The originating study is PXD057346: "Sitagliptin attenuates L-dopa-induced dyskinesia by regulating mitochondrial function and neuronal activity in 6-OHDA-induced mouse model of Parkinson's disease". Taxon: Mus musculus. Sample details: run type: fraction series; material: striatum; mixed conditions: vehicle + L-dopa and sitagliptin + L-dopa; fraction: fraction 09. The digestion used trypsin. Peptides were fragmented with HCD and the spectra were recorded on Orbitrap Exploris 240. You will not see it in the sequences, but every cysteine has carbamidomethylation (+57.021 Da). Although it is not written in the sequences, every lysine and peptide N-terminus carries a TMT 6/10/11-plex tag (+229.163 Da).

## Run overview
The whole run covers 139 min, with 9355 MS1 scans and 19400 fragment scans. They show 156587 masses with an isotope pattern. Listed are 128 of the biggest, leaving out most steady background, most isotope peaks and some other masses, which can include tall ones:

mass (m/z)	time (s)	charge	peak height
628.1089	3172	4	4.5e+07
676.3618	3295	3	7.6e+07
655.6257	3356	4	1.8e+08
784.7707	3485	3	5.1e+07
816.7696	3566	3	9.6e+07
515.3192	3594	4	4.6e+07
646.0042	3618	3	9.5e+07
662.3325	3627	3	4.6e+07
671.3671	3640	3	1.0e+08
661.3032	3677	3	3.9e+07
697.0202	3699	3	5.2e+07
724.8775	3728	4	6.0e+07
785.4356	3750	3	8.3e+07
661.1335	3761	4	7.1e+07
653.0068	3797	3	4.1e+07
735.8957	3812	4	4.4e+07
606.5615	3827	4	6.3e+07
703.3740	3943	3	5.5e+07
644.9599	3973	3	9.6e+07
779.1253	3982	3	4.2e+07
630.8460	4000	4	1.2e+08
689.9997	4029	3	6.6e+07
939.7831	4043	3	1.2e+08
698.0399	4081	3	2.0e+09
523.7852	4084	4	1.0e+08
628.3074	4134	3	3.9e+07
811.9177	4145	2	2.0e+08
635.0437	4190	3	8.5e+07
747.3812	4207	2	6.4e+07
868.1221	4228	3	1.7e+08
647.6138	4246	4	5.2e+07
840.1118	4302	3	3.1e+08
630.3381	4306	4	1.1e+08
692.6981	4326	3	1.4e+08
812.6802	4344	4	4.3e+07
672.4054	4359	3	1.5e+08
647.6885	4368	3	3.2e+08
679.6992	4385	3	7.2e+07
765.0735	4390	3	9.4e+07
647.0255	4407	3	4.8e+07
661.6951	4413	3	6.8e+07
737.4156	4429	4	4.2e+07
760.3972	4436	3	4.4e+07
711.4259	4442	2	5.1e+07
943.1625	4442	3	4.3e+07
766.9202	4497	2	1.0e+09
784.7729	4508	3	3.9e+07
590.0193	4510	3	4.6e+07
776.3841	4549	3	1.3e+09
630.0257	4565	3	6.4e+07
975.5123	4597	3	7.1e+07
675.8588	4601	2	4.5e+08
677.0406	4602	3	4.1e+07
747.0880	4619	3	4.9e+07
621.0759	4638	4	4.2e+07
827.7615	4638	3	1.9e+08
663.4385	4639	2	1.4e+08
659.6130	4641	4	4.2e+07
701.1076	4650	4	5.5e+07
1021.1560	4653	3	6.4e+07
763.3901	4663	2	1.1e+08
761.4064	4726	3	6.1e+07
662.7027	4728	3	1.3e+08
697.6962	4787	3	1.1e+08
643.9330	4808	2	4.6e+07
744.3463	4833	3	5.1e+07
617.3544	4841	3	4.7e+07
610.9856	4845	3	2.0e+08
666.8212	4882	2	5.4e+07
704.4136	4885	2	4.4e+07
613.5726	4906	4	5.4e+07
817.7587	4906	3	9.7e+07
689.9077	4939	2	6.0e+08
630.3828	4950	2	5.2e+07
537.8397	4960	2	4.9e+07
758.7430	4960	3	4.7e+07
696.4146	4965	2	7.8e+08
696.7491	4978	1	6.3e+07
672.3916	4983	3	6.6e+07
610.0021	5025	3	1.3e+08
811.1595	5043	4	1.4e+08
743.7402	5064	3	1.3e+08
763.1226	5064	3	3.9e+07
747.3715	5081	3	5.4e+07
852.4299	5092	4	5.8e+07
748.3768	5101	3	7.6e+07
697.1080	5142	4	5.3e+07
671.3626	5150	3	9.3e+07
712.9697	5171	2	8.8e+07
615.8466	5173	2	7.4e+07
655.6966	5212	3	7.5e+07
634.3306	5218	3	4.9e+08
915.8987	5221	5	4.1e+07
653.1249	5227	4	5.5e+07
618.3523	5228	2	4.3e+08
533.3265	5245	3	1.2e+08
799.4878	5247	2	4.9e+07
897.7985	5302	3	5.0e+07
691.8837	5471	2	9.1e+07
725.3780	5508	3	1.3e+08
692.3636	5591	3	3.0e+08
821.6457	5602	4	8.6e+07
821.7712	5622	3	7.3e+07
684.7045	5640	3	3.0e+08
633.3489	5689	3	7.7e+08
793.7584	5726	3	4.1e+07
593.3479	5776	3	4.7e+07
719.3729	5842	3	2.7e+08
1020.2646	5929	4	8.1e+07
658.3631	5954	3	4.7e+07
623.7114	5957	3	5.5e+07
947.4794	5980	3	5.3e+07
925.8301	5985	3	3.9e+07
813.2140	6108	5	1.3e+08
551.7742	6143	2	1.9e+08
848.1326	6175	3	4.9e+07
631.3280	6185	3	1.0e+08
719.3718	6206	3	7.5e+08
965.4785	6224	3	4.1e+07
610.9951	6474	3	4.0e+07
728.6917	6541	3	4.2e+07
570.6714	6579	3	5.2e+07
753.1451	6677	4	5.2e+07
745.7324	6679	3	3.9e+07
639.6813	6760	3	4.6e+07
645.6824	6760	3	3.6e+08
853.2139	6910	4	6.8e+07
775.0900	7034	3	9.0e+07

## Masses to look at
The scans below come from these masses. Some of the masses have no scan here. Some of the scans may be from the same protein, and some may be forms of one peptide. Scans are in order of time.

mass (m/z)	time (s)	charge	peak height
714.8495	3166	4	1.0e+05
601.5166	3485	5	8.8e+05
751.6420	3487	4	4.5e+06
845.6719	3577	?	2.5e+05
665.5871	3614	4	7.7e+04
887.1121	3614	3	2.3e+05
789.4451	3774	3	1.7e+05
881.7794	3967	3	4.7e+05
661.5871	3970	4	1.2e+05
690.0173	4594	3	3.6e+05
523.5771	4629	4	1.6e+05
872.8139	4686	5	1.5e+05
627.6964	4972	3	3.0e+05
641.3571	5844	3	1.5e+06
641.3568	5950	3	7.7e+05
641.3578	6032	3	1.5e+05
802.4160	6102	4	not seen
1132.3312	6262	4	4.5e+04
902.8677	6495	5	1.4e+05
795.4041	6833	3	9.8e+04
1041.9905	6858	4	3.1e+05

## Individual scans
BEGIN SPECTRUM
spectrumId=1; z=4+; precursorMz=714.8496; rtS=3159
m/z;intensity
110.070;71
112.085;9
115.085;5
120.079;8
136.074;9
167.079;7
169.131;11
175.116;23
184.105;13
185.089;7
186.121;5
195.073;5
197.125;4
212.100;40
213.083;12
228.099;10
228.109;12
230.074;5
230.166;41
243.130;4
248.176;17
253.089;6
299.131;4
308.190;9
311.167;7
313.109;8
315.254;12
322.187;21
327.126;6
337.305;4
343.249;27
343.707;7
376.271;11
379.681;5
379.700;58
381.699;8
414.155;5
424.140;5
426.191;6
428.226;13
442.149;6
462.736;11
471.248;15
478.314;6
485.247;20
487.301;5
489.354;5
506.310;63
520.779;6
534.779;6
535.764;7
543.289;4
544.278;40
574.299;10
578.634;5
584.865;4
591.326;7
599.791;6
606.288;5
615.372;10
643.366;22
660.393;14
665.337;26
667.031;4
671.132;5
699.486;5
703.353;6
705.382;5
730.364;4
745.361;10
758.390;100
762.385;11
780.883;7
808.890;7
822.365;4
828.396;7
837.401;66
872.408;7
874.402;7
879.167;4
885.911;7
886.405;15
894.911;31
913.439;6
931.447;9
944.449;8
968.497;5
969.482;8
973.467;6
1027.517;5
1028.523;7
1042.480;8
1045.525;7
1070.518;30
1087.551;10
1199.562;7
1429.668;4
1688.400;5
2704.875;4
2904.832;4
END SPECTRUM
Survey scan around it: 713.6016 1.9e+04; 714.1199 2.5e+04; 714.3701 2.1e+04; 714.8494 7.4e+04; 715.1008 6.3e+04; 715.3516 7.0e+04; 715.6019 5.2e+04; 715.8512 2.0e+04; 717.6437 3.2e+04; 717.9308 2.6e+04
Possible peptides: not identified

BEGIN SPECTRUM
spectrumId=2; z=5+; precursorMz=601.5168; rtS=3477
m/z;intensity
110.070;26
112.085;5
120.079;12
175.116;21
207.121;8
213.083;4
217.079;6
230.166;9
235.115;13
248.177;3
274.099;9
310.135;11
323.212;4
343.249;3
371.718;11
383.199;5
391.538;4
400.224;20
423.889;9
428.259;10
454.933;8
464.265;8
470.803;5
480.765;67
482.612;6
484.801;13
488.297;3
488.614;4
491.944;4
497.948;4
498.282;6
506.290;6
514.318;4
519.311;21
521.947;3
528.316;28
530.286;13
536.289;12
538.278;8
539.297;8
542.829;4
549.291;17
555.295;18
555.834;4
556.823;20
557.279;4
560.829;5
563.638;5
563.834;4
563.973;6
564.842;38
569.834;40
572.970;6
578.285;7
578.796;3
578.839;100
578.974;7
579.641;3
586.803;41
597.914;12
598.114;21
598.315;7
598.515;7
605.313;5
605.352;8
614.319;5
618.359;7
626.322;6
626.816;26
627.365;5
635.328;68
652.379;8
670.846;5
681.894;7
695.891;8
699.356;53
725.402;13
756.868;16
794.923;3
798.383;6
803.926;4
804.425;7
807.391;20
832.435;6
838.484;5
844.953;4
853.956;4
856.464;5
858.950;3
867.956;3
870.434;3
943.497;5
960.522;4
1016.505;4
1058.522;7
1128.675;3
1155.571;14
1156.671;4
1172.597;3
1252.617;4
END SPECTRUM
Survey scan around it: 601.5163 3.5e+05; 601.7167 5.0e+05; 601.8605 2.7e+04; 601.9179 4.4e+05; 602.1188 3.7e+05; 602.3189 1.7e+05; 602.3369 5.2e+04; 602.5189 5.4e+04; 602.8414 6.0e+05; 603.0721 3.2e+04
Possible peptides:
* LAGRDLLSTPHTN(deam)GAPPDSGFLRPQR: 0.99
Source protein: Myotubularin-related protein 5 (Sbf1, Q6ZPE2)
What each peak is: 175.116: y1, 400.224: y3, 960.522: y8, 480.765: y8++, 538.278: y9++, 1172.597: y10, 586.803: y10++, 391.538: y10+++, 635.328: y11++, 423.889: y11+++, 670.846: y12++, 699.356: y13++, 756.868: y14++, 807.391: y15++, 343.249: b1, 371.718: b5++, 428.259: b6++, 484.801: b7++, 528.316: b8++, 1156.671: b9, 578.839: b9++, 627.365: b10++, 695.891: b11++, 464.265: b11+++, 497.948: b12+++, 803.926: b13++, 536.289: b13+++, 832.435: b14++, 555.295: b14+++, 867.956: b15++, 578.974: b15+++, 383.199: y3-NH3, 539.297: y4-NH3, 652.379: y5-NH3, 856.464: y7-NH3, 943.497: y8-NH3, 1058.522: y9-NH3, 1155.571: y10-NH3, 578.285: y10-NH3++, 1252.617: y11-NH3, 626.322: y11-H2O++, 626.816: y11-NH3++, 798.383: y15-H2O++, 725.402: b5-NH3, 838.484: b6-NH3, 519.311: b8-H2O++, 569.834: b9-H2O++, 618.359: b10-H2O++, 794.923: b13-H2O++, 858.950: b15-H2O++, 1128.675: a9, 597.914: prec-H2O^5, 598.114: prec-NH3^5, 207.121: PH-CO internal, 213.083: PD internal, 217.079: TN(deam) internal, 235.115: PH internal, 274.099: TN(deam)G internal, 310.135: PPD internal, 110.070: immonium H, 112.085: immonium R-NH3, 120.079: immonium F, 230.166: tag ion, 498.282: b12+++ isotope, 598.315: prec-NH3^5 isotope, 598.515: prec-NH3^5 2nd isotope, 804.425: b13++ isotope

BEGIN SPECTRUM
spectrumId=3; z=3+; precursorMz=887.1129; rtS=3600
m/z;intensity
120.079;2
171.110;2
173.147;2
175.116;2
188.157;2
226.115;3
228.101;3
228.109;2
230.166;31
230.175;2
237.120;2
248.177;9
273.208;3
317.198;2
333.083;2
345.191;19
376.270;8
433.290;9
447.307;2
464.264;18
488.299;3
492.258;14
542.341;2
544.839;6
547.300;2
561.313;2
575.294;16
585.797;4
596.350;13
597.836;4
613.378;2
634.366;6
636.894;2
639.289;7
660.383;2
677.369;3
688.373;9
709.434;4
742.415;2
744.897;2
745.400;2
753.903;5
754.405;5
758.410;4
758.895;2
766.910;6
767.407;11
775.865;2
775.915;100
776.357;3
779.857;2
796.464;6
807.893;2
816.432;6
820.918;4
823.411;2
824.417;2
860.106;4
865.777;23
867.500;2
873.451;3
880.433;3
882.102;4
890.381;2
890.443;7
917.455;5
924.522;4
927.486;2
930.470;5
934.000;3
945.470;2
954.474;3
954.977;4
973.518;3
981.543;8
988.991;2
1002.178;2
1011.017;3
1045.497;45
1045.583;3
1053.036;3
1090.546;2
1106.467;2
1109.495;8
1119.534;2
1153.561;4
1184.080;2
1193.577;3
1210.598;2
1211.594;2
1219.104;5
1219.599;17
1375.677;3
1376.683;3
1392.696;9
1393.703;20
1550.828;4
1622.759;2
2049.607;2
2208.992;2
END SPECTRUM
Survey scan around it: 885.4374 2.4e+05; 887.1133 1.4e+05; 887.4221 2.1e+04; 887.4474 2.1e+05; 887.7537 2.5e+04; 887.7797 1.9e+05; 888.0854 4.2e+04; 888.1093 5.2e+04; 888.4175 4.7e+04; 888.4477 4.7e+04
Possible peptides:
* DFM(ox)IQGGDPTGTGRGGASIYGK: 0.99
Source protein: Peptidyl-prolyl cis-trans isomerase-like 1 (Ppil1, Q9D0W5)
What each peak is: 376.270: y1, 433.290: y2, 596.350: y3, 709.434: y4, 796.464: y5, 867.500: y6, 924.522: y7, 981.543: y8, 597.836: y10++, 1550.828: y14, 775.915: y14++, 890.443: y17++, 954.474: y18++, 1011.017: y19++, 345.191: b1, 492.258: b2, 639.289: b3, 880.433: b5, 1109.495: b8, 766.910: y14-H2O++, 767.407: y14-NH3++, 824.417: y15-H2O++, 945.470: y18-H2O++, 575.294: b3-CH4SO, 688.373: b4-CH4SO, 816.432: b5-CH4SO, 873.451: b6-CH4SO, 930.470: b7-CH4SO, 1045.497: b8-CH4SO, 317.198: a1, 464.264: a2, 865.777: prec-CH4SO+++, 120.079: immonium F, 230.166: tag ion, 954.977: y18++ isotope

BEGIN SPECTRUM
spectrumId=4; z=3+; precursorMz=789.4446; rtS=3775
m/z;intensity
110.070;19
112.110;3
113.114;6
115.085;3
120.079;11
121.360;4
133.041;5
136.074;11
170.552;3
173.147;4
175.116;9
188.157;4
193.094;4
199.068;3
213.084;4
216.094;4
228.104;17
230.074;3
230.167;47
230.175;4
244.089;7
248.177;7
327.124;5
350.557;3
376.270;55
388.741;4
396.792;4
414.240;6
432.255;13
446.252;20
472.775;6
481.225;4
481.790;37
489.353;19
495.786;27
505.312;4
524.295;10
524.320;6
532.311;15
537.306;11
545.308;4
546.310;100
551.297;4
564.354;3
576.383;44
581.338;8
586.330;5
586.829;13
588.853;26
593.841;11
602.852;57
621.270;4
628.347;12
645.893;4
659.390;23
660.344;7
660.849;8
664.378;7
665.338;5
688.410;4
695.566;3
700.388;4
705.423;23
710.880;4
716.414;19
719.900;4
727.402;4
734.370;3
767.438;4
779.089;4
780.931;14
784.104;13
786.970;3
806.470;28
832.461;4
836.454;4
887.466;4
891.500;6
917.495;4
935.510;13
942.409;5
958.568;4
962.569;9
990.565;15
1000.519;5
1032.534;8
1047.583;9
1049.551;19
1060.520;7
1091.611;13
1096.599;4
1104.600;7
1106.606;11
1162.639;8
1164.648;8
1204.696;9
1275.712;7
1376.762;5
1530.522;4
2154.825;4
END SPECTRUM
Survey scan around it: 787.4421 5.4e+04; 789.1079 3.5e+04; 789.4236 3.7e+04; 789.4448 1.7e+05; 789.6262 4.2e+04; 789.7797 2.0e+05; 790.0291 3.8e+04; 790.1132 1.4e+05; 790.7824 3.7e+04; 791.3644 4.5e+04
Possible peptides:
* GKCSVTLLNETESLK: 0.99
Source protein: Metastasis-associated protein MTA1 (Mta1, Q8K4B0)
What each peak is: 376.270: y1, 489.353: y2, 576.383: y3, 705.423: y4, 806.470: y5, 935.510: y6, 1049.551: y7, 1162.639: y8, 1275.712: y9, 1376.762: y10, 891.500: b4, 446.252: b4++, 990.565: b5, 495.786: b5++, 1091.611: b6, 546.310: b6++, 1204.696: b7, 602.852: b7++, 659.390: b8++, 716.414: b9++, 780.931: b10++, 917.495: y6-H2O, 1032.534: y7-NH3, 537.306: b6-H2O++, 593.841: b7-H2O++, 887.466: b12-NH3++, 962.569: a5, 216.094: NE-CO internal, 244.089: NE internal, 133.041: immonium C(cam), 230.167: tag ion

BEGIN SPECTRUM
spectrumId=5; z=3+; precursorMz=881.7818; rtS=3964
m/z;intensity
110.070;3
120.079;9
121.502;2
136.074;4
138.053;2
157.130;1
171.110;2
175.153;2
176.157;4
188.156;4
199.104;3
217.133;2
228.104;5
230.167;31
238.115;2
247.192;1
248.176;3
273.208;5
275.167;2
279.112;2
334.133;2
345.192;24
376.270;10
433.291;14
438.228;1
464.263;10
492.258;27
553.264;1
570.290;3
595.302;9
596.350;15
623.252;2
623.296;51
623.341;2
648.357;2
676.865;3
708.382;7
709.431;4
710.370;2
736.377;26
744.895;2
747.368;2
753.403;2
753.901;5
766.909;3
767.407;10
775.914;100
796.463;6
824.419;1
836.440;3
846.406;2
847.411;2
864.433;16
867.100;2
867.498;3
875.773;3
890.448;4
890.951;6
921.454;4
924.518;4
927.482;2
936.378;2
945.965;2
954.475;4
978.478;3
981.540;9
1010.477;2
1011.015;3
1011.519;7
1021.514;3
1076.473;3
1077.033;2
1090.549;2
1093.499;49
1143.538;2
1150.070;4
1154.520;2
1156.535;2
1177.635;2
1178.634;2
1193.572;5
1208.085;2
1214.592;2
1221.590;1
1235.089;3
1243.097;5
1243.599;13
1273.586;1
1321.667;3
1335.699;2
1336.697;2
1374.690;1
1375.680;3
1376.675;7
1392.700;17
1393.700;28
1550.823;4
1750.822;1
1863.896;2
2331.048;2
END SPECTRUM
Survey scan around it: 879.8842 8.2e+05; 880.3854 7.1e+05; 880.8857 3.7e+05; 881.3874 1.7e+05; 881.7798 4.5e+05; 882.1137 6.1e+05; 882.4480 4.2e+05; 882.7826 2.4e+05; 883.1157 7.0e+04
Relative to scan 3, the neutral mass is about 15.99 Da lighter. Recurring here: scan 3's y6, y7, y8, y14, y14++, y17++, y18++ and y19++. Moved by the same mass: that scan's b3 to 623.296, b5 to 864.433, b8 to 1093.499.
Possible peptides:
* DFMIQGGDPTGTGRGGASIYGK: 0.99
Source protein: Peptidyl-prolyl cis-trans isomerase-like 1 (Ppil1, Q9D0W5)
What each peak is: 376.270: y1, 433.291: y2, 596.350: y3, 709.431: y4, 796.463: y5, 867.498: y6, 924.518: y7, 981.540: y8, 648.357: y11++, 676.865: y12++, 1550.823: y14, 775.914: y14++, 890.448: y17++, 954.475: y18++, 1011.015: y19++, 1150.070: y21++, 345.192: b1, 492.258: b2, 623.296: b3, 736.377: b4, 864.433: b5, 921.454: b6, 978.478: b7, 1093.499: b8, 1177.635: y10-NH3, 1335.699: y12-NH3, 766.909: y14-H2O++, 767.407: y14-NH3++, 824.419: y15-H2O++, 945.965: y18-NH3++, 847.411: b5-NH3, 1076.473: b8-NH3, 1273.586: b10-H2O, 464.263: a2, 595.302: a3, 708.382: a4, 836.440: a5, 875.773: prec-H2O+++, 171.110: PT-CO internal, 199.104: PT internal, 279.112: FM internal, 570.290: PTGTGR internal, 120.079: immonium F, 136.074: immonium Y, 230.167: tag ion, 890.951: y17++ isotope, 1011.519: y19++ isotope, 1178.634: y10-NH3 isotope, 1336.697: y12-NH3 isotope

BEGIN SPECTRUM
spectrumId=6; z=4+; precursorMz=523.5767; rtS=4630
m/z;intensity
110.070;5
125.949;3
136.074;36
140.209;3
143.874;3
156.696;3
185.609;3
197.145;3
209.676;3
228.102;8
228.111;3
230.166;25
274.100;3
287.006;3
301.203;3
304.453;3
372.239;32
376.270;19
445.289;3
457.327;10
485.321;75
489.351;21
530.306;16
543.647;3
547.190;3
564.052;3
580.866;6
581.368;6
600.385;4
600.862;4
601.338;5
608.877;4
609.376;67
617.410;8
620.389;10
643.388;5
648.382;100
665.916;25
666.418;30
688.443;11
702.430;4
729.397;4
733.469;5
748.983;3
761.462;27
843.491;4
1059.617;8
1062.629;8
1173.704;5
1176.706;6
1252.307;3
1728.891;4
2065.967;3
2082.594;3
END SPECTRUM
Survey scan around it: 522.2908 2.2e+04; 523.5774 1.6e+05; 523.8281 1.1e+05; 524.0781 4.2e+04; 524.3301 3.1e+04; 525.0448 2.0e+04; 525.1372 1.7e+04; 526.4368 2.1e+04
Possible peptides:
* AALYIIGDKAQLK: 0.99
Source protein: Myotubularin-related protein 5 (Sbf1, Q6ZPE2)
What each peak is: 376.270: y1, 489.351: y2, 617.410: y3, 688.443: y4, 580.866: y6++, 609.376: y7++, 665.916: y8++, 301.203: b1, 372.239: b2, 485.321: b3, 648.382: b4, 761.462: b5, 702.430: b9++, 600.385: y3-NH3, 600.862: y7-NH3++, 457.327: a3, 620.389: a4, 733.469: a5, 530.306: GDK internal, 601.338: GDKA internal, 643.388: IGDK internal, 136.074: immonium Y, 230.166: tag ion, 581.368: y6++ isotope, 666.418: y8++ isotope

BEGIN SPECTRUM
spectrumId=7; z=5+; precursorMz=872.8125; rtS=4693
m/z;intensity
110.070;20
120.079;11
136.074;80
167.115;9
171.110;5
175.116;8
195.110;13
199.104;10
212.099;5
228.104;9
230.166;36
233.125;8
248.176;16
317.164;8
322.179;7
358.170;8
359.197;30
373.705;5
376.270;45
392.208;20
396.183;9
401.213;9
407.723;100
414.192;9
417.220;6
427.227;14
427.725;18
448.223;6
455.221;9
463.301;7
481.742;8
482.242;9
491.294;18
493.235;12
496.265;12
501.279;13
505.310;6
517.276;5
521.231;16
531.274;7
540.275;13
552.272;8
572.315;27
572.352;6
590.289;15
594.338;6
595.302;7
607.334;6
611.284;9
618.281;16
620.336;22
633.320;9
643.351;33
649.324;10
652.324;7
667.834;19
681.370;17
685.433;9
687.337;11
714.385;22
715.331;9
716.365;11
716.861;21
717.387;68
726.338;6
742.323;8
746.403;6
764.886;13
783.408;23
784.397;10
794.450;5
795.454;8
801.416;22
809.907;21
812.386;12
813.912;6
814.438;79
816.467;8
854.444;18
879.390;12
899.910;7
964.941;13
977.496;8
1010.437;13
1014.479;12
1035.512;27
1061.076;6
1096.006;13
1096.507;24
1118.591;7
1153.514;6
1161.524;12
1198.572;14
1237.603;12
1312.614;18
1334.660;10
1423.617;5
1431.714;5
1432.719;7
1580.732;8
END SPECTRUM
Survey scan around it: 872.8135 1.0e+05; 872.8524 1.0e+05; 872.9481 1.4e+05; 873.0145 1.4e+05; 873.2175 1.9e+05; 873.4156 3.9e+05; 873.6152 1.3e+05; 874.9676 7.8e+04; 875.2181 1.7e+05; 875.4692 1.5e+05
Possible peptides:
* AAEAAASAYYNPGNPHNVYMPTSQPPPPPYYPPEDK: 0.99
Source protein: WW domain-binding protein 2 (Wbp2, P97765)
What each peak is: 376.270: y1, 491.294: y2, 620.336: y3, 717.387: y4, 359.197: y4++, 814.438: y5, 407.723: y5++, 977.496: y6, 1237.603: y8, 1334.660: y9, 667.834: y9++, 1431.714: y10, 716.365: y10++, 764.886: y11++, 501.279: b3, 572.315: b4, 643.351: b5, 714.385: b6, 801.416: b7, 1035.512: b9, 1198.572: b10, 1312.614: b11, 1580.732: b14, 964.941: b17++, 1014.479: b18++, 1096.006: b19++, 1161.524: b20++, 783.408: b7-H2O, 854.444: b8-H2O, 167.115: PP-CO internal, 171.110: PT-CO internal, 195.110: PP internal, 199.104: PT internal, 212.099: NP internal, 358.170: PPY internal, 414.192: PTSQ internal, 448.223: PHNV internal, 455.221: PPPY internal, 521.231: PPYY internal, 552.272: PPPPY internal, 611.284: PHNVY internal, 618.281: PPPYY internal, 649.324: PPPPPY internal, 715.331: PPPPYY internal, 742.323: PHNVYM internal, 110.070: immonium H, 136.074: immonium Y, 230.166: tag ion, 1096.507: b19++ isotope, 1432.719: y10 isotope

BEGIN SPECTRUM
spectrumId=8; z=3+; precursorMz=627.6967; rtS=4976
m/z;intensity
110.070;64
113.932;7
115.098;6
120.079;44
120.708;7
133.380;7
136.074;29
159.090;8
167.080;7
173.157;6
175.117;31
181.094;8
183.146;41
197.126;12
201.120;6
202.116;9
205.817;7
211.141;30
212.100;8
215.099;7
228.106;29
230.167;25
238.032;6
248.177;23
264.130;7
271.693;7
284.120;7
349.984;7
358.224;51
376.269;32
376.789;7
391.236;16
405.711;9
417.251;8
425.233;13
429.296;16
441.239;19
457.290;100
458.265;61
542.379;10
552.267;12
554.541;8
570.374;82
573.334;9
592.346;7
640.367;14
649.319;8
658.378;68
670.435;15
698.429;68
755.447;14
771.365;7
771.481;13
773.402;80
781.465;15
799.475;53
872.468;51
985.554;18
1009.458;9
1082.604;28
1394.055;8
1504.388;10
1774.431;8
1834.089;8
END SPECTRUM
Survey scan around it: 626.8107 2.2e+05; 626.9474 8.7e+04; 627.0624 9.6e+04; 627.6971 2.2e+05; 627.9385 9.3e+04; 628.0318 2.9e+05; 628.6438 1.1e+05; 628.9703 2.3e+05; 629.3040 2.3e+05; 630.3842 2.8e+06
Possible peptides:
* QVIQTPLVDSLPVSR: 0.99
Source protein: Myotubularin-related protein 5 (Sbf1, Q6ZPE2)
What each peak is: 175.117: y1, 458.265: y4, 658.378: y6, 773.402: y7, 872.468: y8, 985.554: y9, 1082.604: y10, 358.224: b1, 457.290: b2, 570.374: b3, 698.429: b4, 799.475: b5, 441.239: y4-NH3, 640.367: y6-H2O, 781.465: b5-H2O, 429.296: a2, 542.379: a3, 670.435: a4, 771.481: a5, 183.146: PL-CO internal, 197.126: PV internal, 201.120: SL internal, 211.141: PL internal, 215.099: VD internal, 425.233: PLVD internal, 230.167: tag ion

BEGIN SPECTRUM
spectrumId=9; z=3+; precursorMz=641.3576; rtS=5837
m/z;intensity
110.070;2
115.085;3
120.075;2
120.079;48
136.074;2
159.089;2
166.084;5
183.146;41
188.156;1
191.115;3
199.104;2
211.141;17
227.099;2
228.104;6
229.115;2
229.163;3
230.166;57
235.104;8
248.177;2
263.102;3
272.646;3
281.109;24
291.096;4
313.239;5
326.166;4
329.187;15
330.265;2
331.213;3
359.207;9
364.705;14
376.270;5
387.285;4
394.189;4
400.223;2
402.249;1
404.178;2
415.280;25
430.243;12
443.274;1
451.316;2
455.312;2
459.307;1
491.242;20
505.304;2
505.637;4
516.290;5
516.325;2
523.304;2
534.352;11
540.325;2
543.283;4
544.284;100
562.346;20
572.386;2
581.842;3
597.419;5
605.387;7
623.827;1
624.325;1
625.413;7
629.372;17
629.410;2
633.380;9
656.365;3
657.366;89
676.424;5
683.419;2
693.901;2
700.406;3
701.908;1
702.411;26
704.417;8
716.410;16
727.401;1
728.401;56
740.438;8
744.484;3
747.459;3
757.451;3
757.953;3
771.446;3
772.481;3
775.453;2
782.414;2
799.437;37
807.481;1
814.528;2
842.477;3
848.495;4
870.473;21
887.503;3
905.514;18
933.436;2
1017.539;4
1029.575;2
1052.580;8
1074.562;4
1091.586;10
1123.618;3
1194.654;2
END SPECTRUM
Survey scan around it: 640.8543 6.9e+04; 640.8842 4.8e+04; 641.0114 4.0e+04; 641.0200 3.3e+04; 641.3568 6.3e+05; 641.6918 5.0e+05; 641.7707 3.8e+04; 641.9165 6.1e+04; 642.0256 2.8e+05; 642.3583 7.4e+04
Possible peptides:
* EANLAAAFGKPIN(deam)F: 0.99
Source protein: Dihydrolipoyl dehydrogenase, mitochondrial (Dld, O08749)
What each peak is: 166.084: y1, 281.109: y2, 394.189: y3, 491.242: y4, 848.495: y5, 905.514: y6, 1052.580: y7, 1123.618: y8, 1194.654: y9, 359.207: b1, 430.243: b2, 544.284: b3, 657.366: b4, 728.401: b5, 799.437: b6, 870.473: b7, 1017.539: b8, 1074.562: b9, 716.410: b10++, 782.414: b6-NH3, 331.213: a1, 402.249: a2, 516.290: a3, 629.372: a4, 700.406: a5, 771.446: a6, 842.477: a7, 183.146: PI-CO internal, 211.141: PI internal, 229.115: IN(deam) internal, 326.166: PIN(deam) internal, 387.285: GK-CO internal, 415.280: GK internal, 455.312: KP internal, 562.346: FGK internal, 625.413: GKPI internal, 633.380: AFGK internal, 683.419: KPIN(deam) internal, 120.079: immonium F, 230.166: tag ion

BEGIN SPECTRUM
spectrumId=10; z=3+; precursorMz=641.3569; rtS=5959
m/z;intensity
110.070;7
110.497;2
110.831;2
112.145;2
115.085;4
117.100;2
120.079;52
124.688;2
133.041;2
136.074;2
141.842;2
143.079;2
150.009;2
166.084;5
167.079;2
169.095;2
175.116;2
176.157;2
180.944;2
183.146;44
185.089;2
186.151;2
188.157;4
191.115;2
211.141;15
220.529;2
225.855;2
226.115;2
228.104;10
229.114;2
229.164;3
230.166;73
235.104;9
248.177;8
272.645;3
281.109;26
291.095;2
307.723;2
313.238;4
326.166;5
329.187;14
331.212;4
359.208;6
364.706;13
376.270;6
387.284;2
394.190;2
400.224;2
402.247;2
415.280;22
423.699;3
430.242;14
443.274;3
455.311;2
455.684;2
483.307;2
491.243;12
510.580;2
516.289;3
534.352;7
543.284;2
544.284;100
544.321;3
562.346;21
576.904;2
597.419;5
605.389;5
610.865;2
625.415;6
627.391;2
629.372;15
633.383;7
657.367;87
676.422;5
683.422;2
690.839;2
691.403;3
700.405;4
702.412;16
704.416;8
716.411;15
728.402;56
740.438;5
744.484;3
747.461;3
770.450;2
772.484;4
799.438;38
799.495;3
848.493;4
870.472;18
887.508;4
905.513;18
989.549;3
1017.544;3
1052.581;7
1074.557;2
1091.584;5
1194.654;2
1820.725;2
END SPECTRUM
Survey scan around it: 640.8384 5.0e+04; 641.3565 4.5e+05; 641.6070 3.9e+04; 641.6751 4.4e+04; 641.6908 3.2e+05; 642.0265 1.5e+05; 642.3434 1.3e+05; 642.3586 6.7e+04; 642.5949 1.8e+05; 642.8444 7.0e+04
Same precursor as scan 9, but 2 min later. The peaks in common include that scan's y1, y2, y3, y4, y5, y6, y7 and y9.
Possible peptides:
* EANLAAAFGKPIN(deam)F: 0.99
Source protein: Dihydrolipoyl dehydrogenase, mitochondrial (Dld, O08749)
What each peak is: 166.084: y1, 281.109: y2, 394.190: y3, 491.243: y4, 848.493: y5, 905.513: y6, 1052.581: y7, 1194.654: y9, 359.208: b1, 430.242: b2, 544.284: b3, 657.367: b4, 728.402: b5, 799.438: b6, 870.472: b7, 1017.544: b8, 1074.557: b9, 716.411: b10++, 331.212: a1, 402.247: a2, 516.289: a3, 629.372: a4, 700.405: a5, 989.549: a8, 115.085: AA-CO internal, 143.079: AA internal, 183.146: PI-CO internal, 211.141: PI internal, 229.114: IN(deam) internal, 326.166: PIN(deam) internal, 387.284: GK-CO internal, 415.280: GK internal, 455.311: KP internal, 562.346: FGK internal, 625.415: GKPI internal, 633.383: AFGK internal, 683.422: KPIN(deam) internal, 120.079: immonium F, 230.166: tag ion

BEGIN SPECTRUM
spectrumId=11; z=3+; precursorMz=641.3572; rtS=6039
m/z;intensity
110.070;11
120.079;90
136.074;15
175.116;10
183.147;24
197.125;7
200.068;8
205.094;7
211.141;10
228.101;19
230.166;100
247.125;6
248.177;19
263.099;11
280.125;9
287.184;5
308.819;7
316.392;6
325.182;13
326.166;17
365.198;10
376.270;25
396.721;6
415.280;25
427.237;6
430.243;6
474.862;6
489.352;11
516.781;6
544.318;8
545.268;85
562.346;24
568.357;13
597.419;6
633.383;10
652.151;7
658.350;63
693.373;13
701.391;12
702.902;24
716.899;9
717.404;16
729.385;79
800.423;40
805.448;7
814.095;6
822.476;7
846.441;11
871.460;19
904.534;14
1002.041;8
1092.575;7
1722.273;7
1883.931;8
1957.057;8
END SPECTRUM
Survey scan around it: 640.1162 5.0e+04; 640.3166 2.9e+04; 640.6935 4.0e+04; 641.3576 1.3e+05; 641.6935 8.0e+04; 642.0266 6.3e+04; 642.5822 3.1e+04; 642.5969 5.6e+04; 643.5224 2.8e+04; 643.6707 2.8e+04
Possible peptides:
* EAN(deam)LAAAFGKPINF: 0.99
Source protein: Dihydrolipoyl dehydrogenase, mitochondrial (Dld, O08749)
What each peak is: 280.125: y2, 904.534: y6, 430.243: b2, 545.268: b3, 658.350: b4, 729.385: b5, 800.423: b6, 871.460: b7, 716.899: b10++, 263.099: y2-NH3, 701.391: a5, 183.147: PI-CO internal, 205.094: FG internal, 211.141: PI internal, 325.182: PIN internal, 415.280: GK internal, 562.346: FGK internal, 633.383: AFGK internal, 120.079: immonium F, 230.166: tag ion

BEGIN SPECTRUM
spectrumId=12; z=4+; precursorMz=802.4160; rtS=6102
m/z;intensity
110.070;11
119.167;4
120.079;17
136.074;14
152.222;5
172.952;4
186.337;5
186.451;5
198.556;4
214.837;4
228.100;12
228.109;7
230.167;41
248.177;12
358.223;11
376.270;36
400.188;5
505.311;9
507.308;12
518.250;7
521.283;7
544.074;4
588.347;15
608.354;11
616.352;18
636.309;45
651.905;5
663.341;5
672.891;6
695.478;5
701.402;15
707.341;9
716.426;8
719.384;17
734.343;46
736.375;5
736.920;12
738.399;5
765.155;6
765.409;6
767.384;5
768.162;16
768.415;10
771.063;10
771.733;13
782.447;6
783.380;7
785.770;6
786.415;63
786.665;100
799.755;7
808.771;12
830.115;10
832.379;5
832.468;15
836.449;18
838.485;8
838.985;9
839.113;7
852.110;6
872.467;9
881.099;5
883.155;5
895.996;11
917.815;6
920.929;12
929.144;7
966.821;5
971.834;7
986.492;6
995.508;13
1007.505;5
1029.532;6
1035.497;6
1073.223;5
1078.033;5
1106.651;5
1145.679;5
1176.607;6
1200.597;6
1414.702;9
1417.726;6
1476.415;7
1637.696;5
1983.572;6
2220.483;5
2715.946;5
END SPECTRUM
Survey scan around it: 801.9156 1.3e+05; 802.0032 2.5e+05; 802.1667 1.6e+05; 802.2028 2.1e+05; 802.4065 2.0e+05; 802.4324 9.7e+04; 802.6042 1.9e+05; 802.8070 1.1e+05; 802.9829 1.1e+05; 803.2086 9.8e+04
Possible peptides:
* QYDAGRDGFIDLMELKLM(ox)MEK: 0.50
* QYDAGRDGFIDLMELKLMM(ox)EK: 0.45
Localization is not certain.
Source protein: EF-hand domain-containing protein D2 (Efhd2, Q9D8Y0)
What each peak is (top candidate): 376.270: y1, 505.311: y2, 783.380: y4, 358.223: b1, 521.283: b2, 636.309: b3, 707.341: b4, 1035.497: b7, 518.250: b7++, 734.343: b11++, 920.929: b14++, 771.063: b16+++, 808.771: b17+++, 719.384: y4-CH4SO, 832.468: y5-CH4SO, 786.415: prec-CH4SO++++, 400.188: DAGR internal, 120.079: immonium F, 136.074: immonium Y, 230.167: tag ion, 786.665: prec-CH4SO++++ isotope

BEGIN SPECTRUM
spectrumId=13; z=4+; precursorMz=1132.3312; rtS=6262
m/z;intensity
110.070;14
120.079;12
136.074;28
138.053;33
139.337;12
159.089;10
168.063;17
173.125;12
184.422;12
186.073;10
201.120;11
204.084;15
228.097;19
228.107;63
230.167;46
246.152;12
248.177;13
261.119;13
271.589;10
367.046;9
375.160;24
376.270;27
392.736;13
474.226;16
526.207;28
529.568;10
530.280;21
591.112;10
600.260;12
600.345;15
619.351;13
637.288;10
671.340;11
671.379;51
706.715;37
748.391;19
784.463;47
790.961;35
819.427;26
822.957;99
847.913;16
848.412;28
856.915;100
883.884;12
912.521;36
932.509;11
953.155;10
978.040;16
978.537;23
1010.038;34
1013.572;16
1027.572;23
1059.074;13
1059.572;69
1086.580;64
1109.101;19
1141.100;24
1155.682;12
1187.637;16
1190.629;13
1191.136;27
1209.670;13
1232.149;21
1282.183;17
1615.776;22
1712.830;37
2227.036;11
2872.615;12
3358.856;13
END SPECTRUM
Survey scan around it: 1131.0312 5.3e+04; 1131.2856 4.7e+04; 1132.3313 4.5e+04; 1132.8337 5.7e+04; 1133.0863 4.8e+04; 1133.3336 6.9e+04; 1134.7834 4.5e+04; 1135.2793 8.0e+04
Possible peptides:
* GLAEALQM(ox)EVKPYNVYVTVAYPPDTDTPGLAEENK: 0.99
Source protein: 3-ketodihydrosphingosine reductase (Kdsr, Q6GV12)
What each peak is: 376.270: y1, 619.351: y3, 748.391: y4, 819.427: y5, 932.509: y6, 1086.580: y8, 1187.637: y9, 1615.776: y13, 1712.830: y14, 856.915: y14++, 600.345: b4, 671.379: b5, 784.463: b6, 912.521: b7, 822.957: b11++, 1010.038: b14++, 1141.100: b16++, 1190.629: b17++, 847.913: y14-H2O++, 1232.149: b18-H2O++, 1282.183: b19-NH3++, 173.125: VT-CO internal, 201.120: VT internal, 261.119: PY internal, 375.160: PYN internal, 474.226: PYNV internal, 526.207: PPDTD internal, 637.288: PYNVY internal, 136.074: immonium Y, 230.167: tag ion, 848.412: y14-H2O++ isotope, 1191.136: b17++ isotope

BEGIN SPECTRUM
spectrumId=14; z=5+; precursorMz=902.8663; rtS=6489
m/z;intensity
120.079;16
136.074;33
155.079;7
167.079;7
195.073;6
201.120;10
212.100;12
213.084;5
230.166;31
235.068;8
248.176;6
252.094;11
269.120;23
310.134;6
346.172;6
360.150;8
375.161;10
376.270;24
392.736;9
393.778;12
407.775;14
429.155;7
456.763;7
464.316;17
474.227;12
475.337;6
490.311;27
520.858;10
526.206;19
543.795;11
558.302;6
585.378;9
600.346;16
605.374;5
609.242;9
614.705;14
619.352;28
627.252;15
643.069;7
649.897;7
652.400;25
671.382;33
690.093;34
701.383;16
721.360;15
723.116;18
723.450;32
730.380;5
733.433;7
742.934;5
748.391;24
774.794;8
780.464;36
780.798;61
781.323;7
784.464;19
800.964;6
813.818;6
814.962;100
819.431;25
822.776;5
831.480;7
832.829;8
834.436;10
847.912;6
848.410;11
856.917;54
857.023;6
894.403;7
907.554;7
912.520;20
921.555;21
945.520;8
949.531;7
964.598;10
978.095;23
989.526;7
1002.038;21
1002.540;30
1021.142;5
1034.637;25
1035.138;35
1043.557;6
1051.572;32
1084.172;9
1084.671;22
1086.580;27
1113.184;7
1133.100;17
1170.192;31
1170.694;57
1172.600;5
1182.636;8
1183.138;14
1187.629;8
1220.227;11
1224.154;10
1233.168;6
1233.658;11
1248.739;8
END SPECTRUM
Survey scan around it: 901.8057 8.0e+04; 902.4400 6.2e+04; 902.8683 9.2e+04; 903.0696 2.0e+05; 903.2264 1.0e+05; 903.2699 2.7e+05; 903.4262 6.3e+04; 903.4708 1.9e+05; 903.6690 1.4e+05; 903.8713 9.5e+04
Against scan 13, the neutral mass is about 16.00 Da lighter. The peaks in common include that scan's b7, y1, y3, y4, y5, y8, y9 and y14++. Moved by the same mass, divided by the ion's charge: scan 13's b11++ to 814.962, b14++ to 1002.038, b16++ to 1133.100, b17++ to 1182.636.
Possible peptides:
* GLAEALQMEVKPYNVYVTVAYPPDTDTPGLAEENK: 0.99
Source protein: 3-ketodihydrosphingosine reductase (Kdsr, Q6GV12)
What each peak is: 376.270: y1, 490.311: y2, 619.352: y3, 748.391: y4, 819.431: y5, 989.526: y7, 1086.580: y8, 543.795: y8++, 1187.629: y9, 856.917: y14++, 600.346: b4, 671.382: b5, 784.464: b6, 912.520: b7, 1043.557: b8, 1172.600: b9, 814.962: b11++, 1002.038: b14++, 1051.572: b15++, 1133.100: b16++, 1182.636: b17++, 1233.168: b18++, 730.380: y4-H2O, 847.912: y14-H2O++, 848.410: y14-NH3++, 1224.154: b18-H2O++, 310.134: PPD internal, 360.150: MEV internal, 375.161: PYN internal, 429.155: PDTD internal, 474.227: PYNV internal, 526.206: PPDTD internal, 627.252: PPDTDT internal, 136.074: immonium Y, 230.166: tag ion, 1002.540: b14++ isotope, 1183.138: b17++ isotope

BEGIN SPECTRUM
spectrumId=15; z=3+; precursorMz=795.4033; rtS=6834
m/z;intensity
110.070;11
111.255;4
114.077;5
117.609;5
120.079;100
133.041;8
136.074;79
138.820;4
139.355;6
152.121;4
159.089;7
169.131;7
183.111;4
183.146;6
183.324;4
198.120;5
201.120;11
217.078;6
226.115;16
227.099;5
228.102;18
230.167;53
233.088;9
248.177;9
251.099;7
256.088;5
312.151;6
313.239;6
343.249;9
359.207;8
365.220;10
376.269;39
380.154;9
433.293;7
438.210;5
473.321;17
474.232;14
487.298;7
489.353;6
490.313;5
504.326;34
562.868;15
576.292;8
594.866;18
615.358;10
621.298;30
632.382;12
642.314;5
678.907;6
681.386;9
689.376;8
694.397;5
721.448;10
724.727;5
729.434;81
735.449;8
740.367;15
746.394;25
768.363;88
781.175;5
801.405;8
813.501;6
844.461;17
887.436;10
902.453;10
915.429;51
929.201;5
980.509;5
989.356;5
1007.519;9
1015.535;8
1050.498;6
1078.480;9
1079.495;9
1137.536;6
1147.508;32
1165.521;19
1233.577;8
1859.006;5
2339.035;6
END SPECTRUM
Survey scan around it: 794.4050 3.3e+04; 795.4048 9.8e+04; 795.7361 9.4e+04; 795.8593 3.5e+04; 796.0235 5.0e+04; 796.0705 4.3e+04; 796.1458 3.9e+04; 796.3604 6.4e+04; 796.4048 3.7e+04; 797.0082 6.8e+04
Possible peptides:
* EDFFFYSLVYDPQQK: 0.99
Source protein: Metastasis-associated protein MTA1 (Mta1, Q8K4B0)
What each peak is: 376.269: y1, 504.326: y2, 632.382: y3, 729.434: y4, 365.220: y4++, 844.461: y5, 1007.519: y6, 359.207: b1, 474.232: b2, 621.298: b3, 768.363: b4, 915.429: b5, 1165.521: b7, 487.298: y2-NH3, 615.358: y3-NH3, 1147.508: b7-H2O, 740.367: a4, 887.436: a5, 183.111: SL-H2O internal, 198.120: PQ-CO internal, 201.120: SL internal, 226.115: PQ internal, 233.088: YS-H2O internal, 251.099: YS internal, 120.079: immonium F, 136.074: immonium Y, 230.167: tag ion

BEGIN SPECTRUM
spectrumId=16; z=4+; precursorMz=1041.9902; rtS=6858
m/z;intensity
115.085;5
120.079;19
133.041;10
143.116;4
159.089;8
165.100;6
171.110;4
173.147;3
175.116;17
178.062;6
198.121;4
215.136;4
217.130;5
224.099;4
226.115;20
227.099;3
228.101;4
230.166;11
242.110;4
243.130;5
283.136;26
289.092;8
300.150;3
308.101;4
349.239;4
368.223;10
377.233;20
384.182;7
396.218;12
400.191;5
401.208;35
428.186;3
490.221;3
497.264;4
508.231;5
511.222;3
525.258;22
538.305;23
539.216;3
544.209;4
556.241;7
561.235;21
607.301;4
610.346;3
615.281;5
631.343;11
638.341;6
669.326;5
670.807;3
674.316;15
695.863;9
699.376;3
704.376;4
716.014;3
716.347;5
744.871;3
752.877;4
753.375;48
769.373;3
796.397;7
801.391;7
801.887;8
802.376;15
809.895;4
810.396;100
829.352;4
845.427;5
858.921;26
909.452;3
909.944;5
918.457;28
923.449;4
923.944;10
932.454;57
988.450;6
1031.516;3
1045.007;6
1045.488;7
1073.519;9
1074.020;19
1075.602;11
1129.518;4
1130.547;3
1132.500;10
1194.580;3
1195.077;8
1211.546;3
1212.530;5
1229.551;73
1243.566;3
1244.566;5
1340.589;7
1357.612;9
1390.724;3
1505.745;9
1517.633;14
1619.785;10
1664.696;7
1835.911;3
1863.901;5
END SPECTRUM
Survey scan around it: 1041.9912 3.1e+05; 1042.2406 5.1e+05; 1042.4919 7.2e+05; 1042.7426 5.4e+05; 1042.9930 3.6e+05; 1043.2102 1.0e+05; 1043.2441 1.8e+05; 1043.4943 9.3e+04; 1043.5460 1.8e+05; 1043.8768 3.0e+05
Possible peptides:
* FPEKDWEDNPFPQGIELFCQPSGWQLCPER: 0.99
Source protein: Myotubularin-related protein 5 (Sbf1, Q6ZPE2)
What each peak is: 175.116: y1, 401.208: y3, 561.235: y4, 674.316: y5, 802.376: y6, 988.450: y7, 1132.500: y9, 1229.551: y10, 615.281: y10++, 1357.612: y11, 1517.633: y12, 1664.696: y13, 377.233: b1, 1075.602: b5, 538.305: b5++, 631.343: b6++, 1390.724: b7, 695.863: b7++, 1505.745: b8, 753.375: b8++, 1619.785: b9, 810.396: b9++, 858.921: b10++, 1863.901: b11, 932.454: b11++, 1045.007: b13++, 1073.519: b14++, 1194.580: b16++, 384.182: y3-NH3, 544.209: y4-NH3, 1211.546: y10-H2O, 1212.530: y10-NH3, 1340.589: y11-NH3, 801.391: b9-H2O++, 801.887: b9-NH3++, 923.449: b11-H2O++, 923.944: b11-NH3++, 349.239: a1, 1835.911: a11, 143.116: GI-CO internal, 171.110: GI internal, 198.121: PQ-CO internal, 215.136: IE-CO internal, 224.099: PSG-H2O internal, 226.115: PQ internal, 227.099: PE internal, 242.110: PSG internal, 243.130: IE internal, 283.136: PQG internal, 289.092: CQ internal, 300.150: GIE internal, 308.101: FC internal, 396.218: PQGI internal, 428.186: PSGW internal, 525.258: PQGIE internal, 556.241: PSGWQ internal, 638.341: PQGIEL internal, 669.326: PSGWQL internal, 699.376: PEKD internal, 120.079: immonium F, 133.041: immonium C(cam), 159.089: immonium W, 230.166: tag ion, 1074.020: b14++ isotope, 1195.077: b16++ isotope

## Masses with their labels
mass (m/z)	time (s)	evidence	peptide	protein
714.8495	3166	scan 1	unassigned	-
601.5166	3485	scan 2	LAGRDLLSTPHTN(deam)GAPPDSGFLRPQR	Sbf1
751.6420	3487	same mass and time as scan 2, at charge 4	LAGRDLLSTPHTN(deam)GAPPDSGFLRPQR	Sbf1
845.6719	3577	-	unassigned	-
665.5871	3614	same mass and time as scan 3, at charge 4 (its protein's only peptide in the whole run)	DFM(ox)IQGGDPTGTGRGGASIYGK	Ppil1 (rests on one peptide)
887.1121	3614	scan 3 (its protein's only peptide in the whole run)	DFM(ox)IQGGDPTGTGRGGASIYGK	Ppil1 (rests on one peptide)
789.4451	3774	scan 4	GKCSVTLLNETESLK	Mta1
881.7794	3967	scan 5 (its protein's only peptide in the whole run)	DFMIQGGDPTGTGRGGASIYGK	Ppil1 (rests on one peptide)
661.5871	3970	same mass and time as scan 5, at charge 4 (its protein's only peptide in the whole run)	DFMIQGGDPTGTGRGGASIYGK	Ppil1 (rests on one peptide)
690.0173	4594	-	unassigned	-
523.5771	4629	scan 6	AALYIIGDKAQLK	Sbf1
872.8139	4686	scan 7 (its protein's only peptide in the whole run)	AAEAAASAYYNPGNPHNVYMPTSQPPPPPYYPPEDK	Wbp2 (rests on one peptide)
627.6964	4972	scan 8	QVIQTPLVDSLPVSR	Sbf1
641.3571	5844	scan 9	EANLAAAFGKPIN(deam)F	Dld
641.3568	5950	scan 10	EANLAAAFGKPIN(deam)F	Dld
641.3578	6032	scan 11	EAN(deam)LAAAFGKPINF	Dld
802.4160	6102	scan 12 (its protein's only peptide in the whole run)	QYDAGRDGFIDLMELKLM(ox)MEK (site uncertain)	Efhd2 (rests on one peptide)
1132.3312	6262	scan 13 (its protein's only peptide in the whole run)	GLAEALQM(ox)EVKPYNVYVTVAYPPDTDTPGLAEENK	Kdsr (rests on one peptide)
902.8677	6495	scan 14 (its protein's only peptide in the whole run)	GLAEALQMEVKPYNVYVTVAYPPDTDTPGLAEENK	Kdsr (rests on one peptide)
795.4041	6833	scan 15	EDFFFYSLVYDPQQK	Mta1
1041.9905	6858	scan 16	FPEKDWEDNPFPQGIELFCQPSGWQLCPER	Sbf1

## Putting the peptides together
- Scans 2, 6, 8 and 16: 4 peptides of Myotubularin-related protein 5 (Sbf1, Q6ZPE2). These scans cover residues 31-60, 194-208 and 1298-1336 of its 1867 residues.
- Scans 4 and 15: 2 peptides of Metastasis-associated protein MTA1 (Mta1, Q8K4B0). These scans cover residues 124-138 and 144-158 of its 715 residues.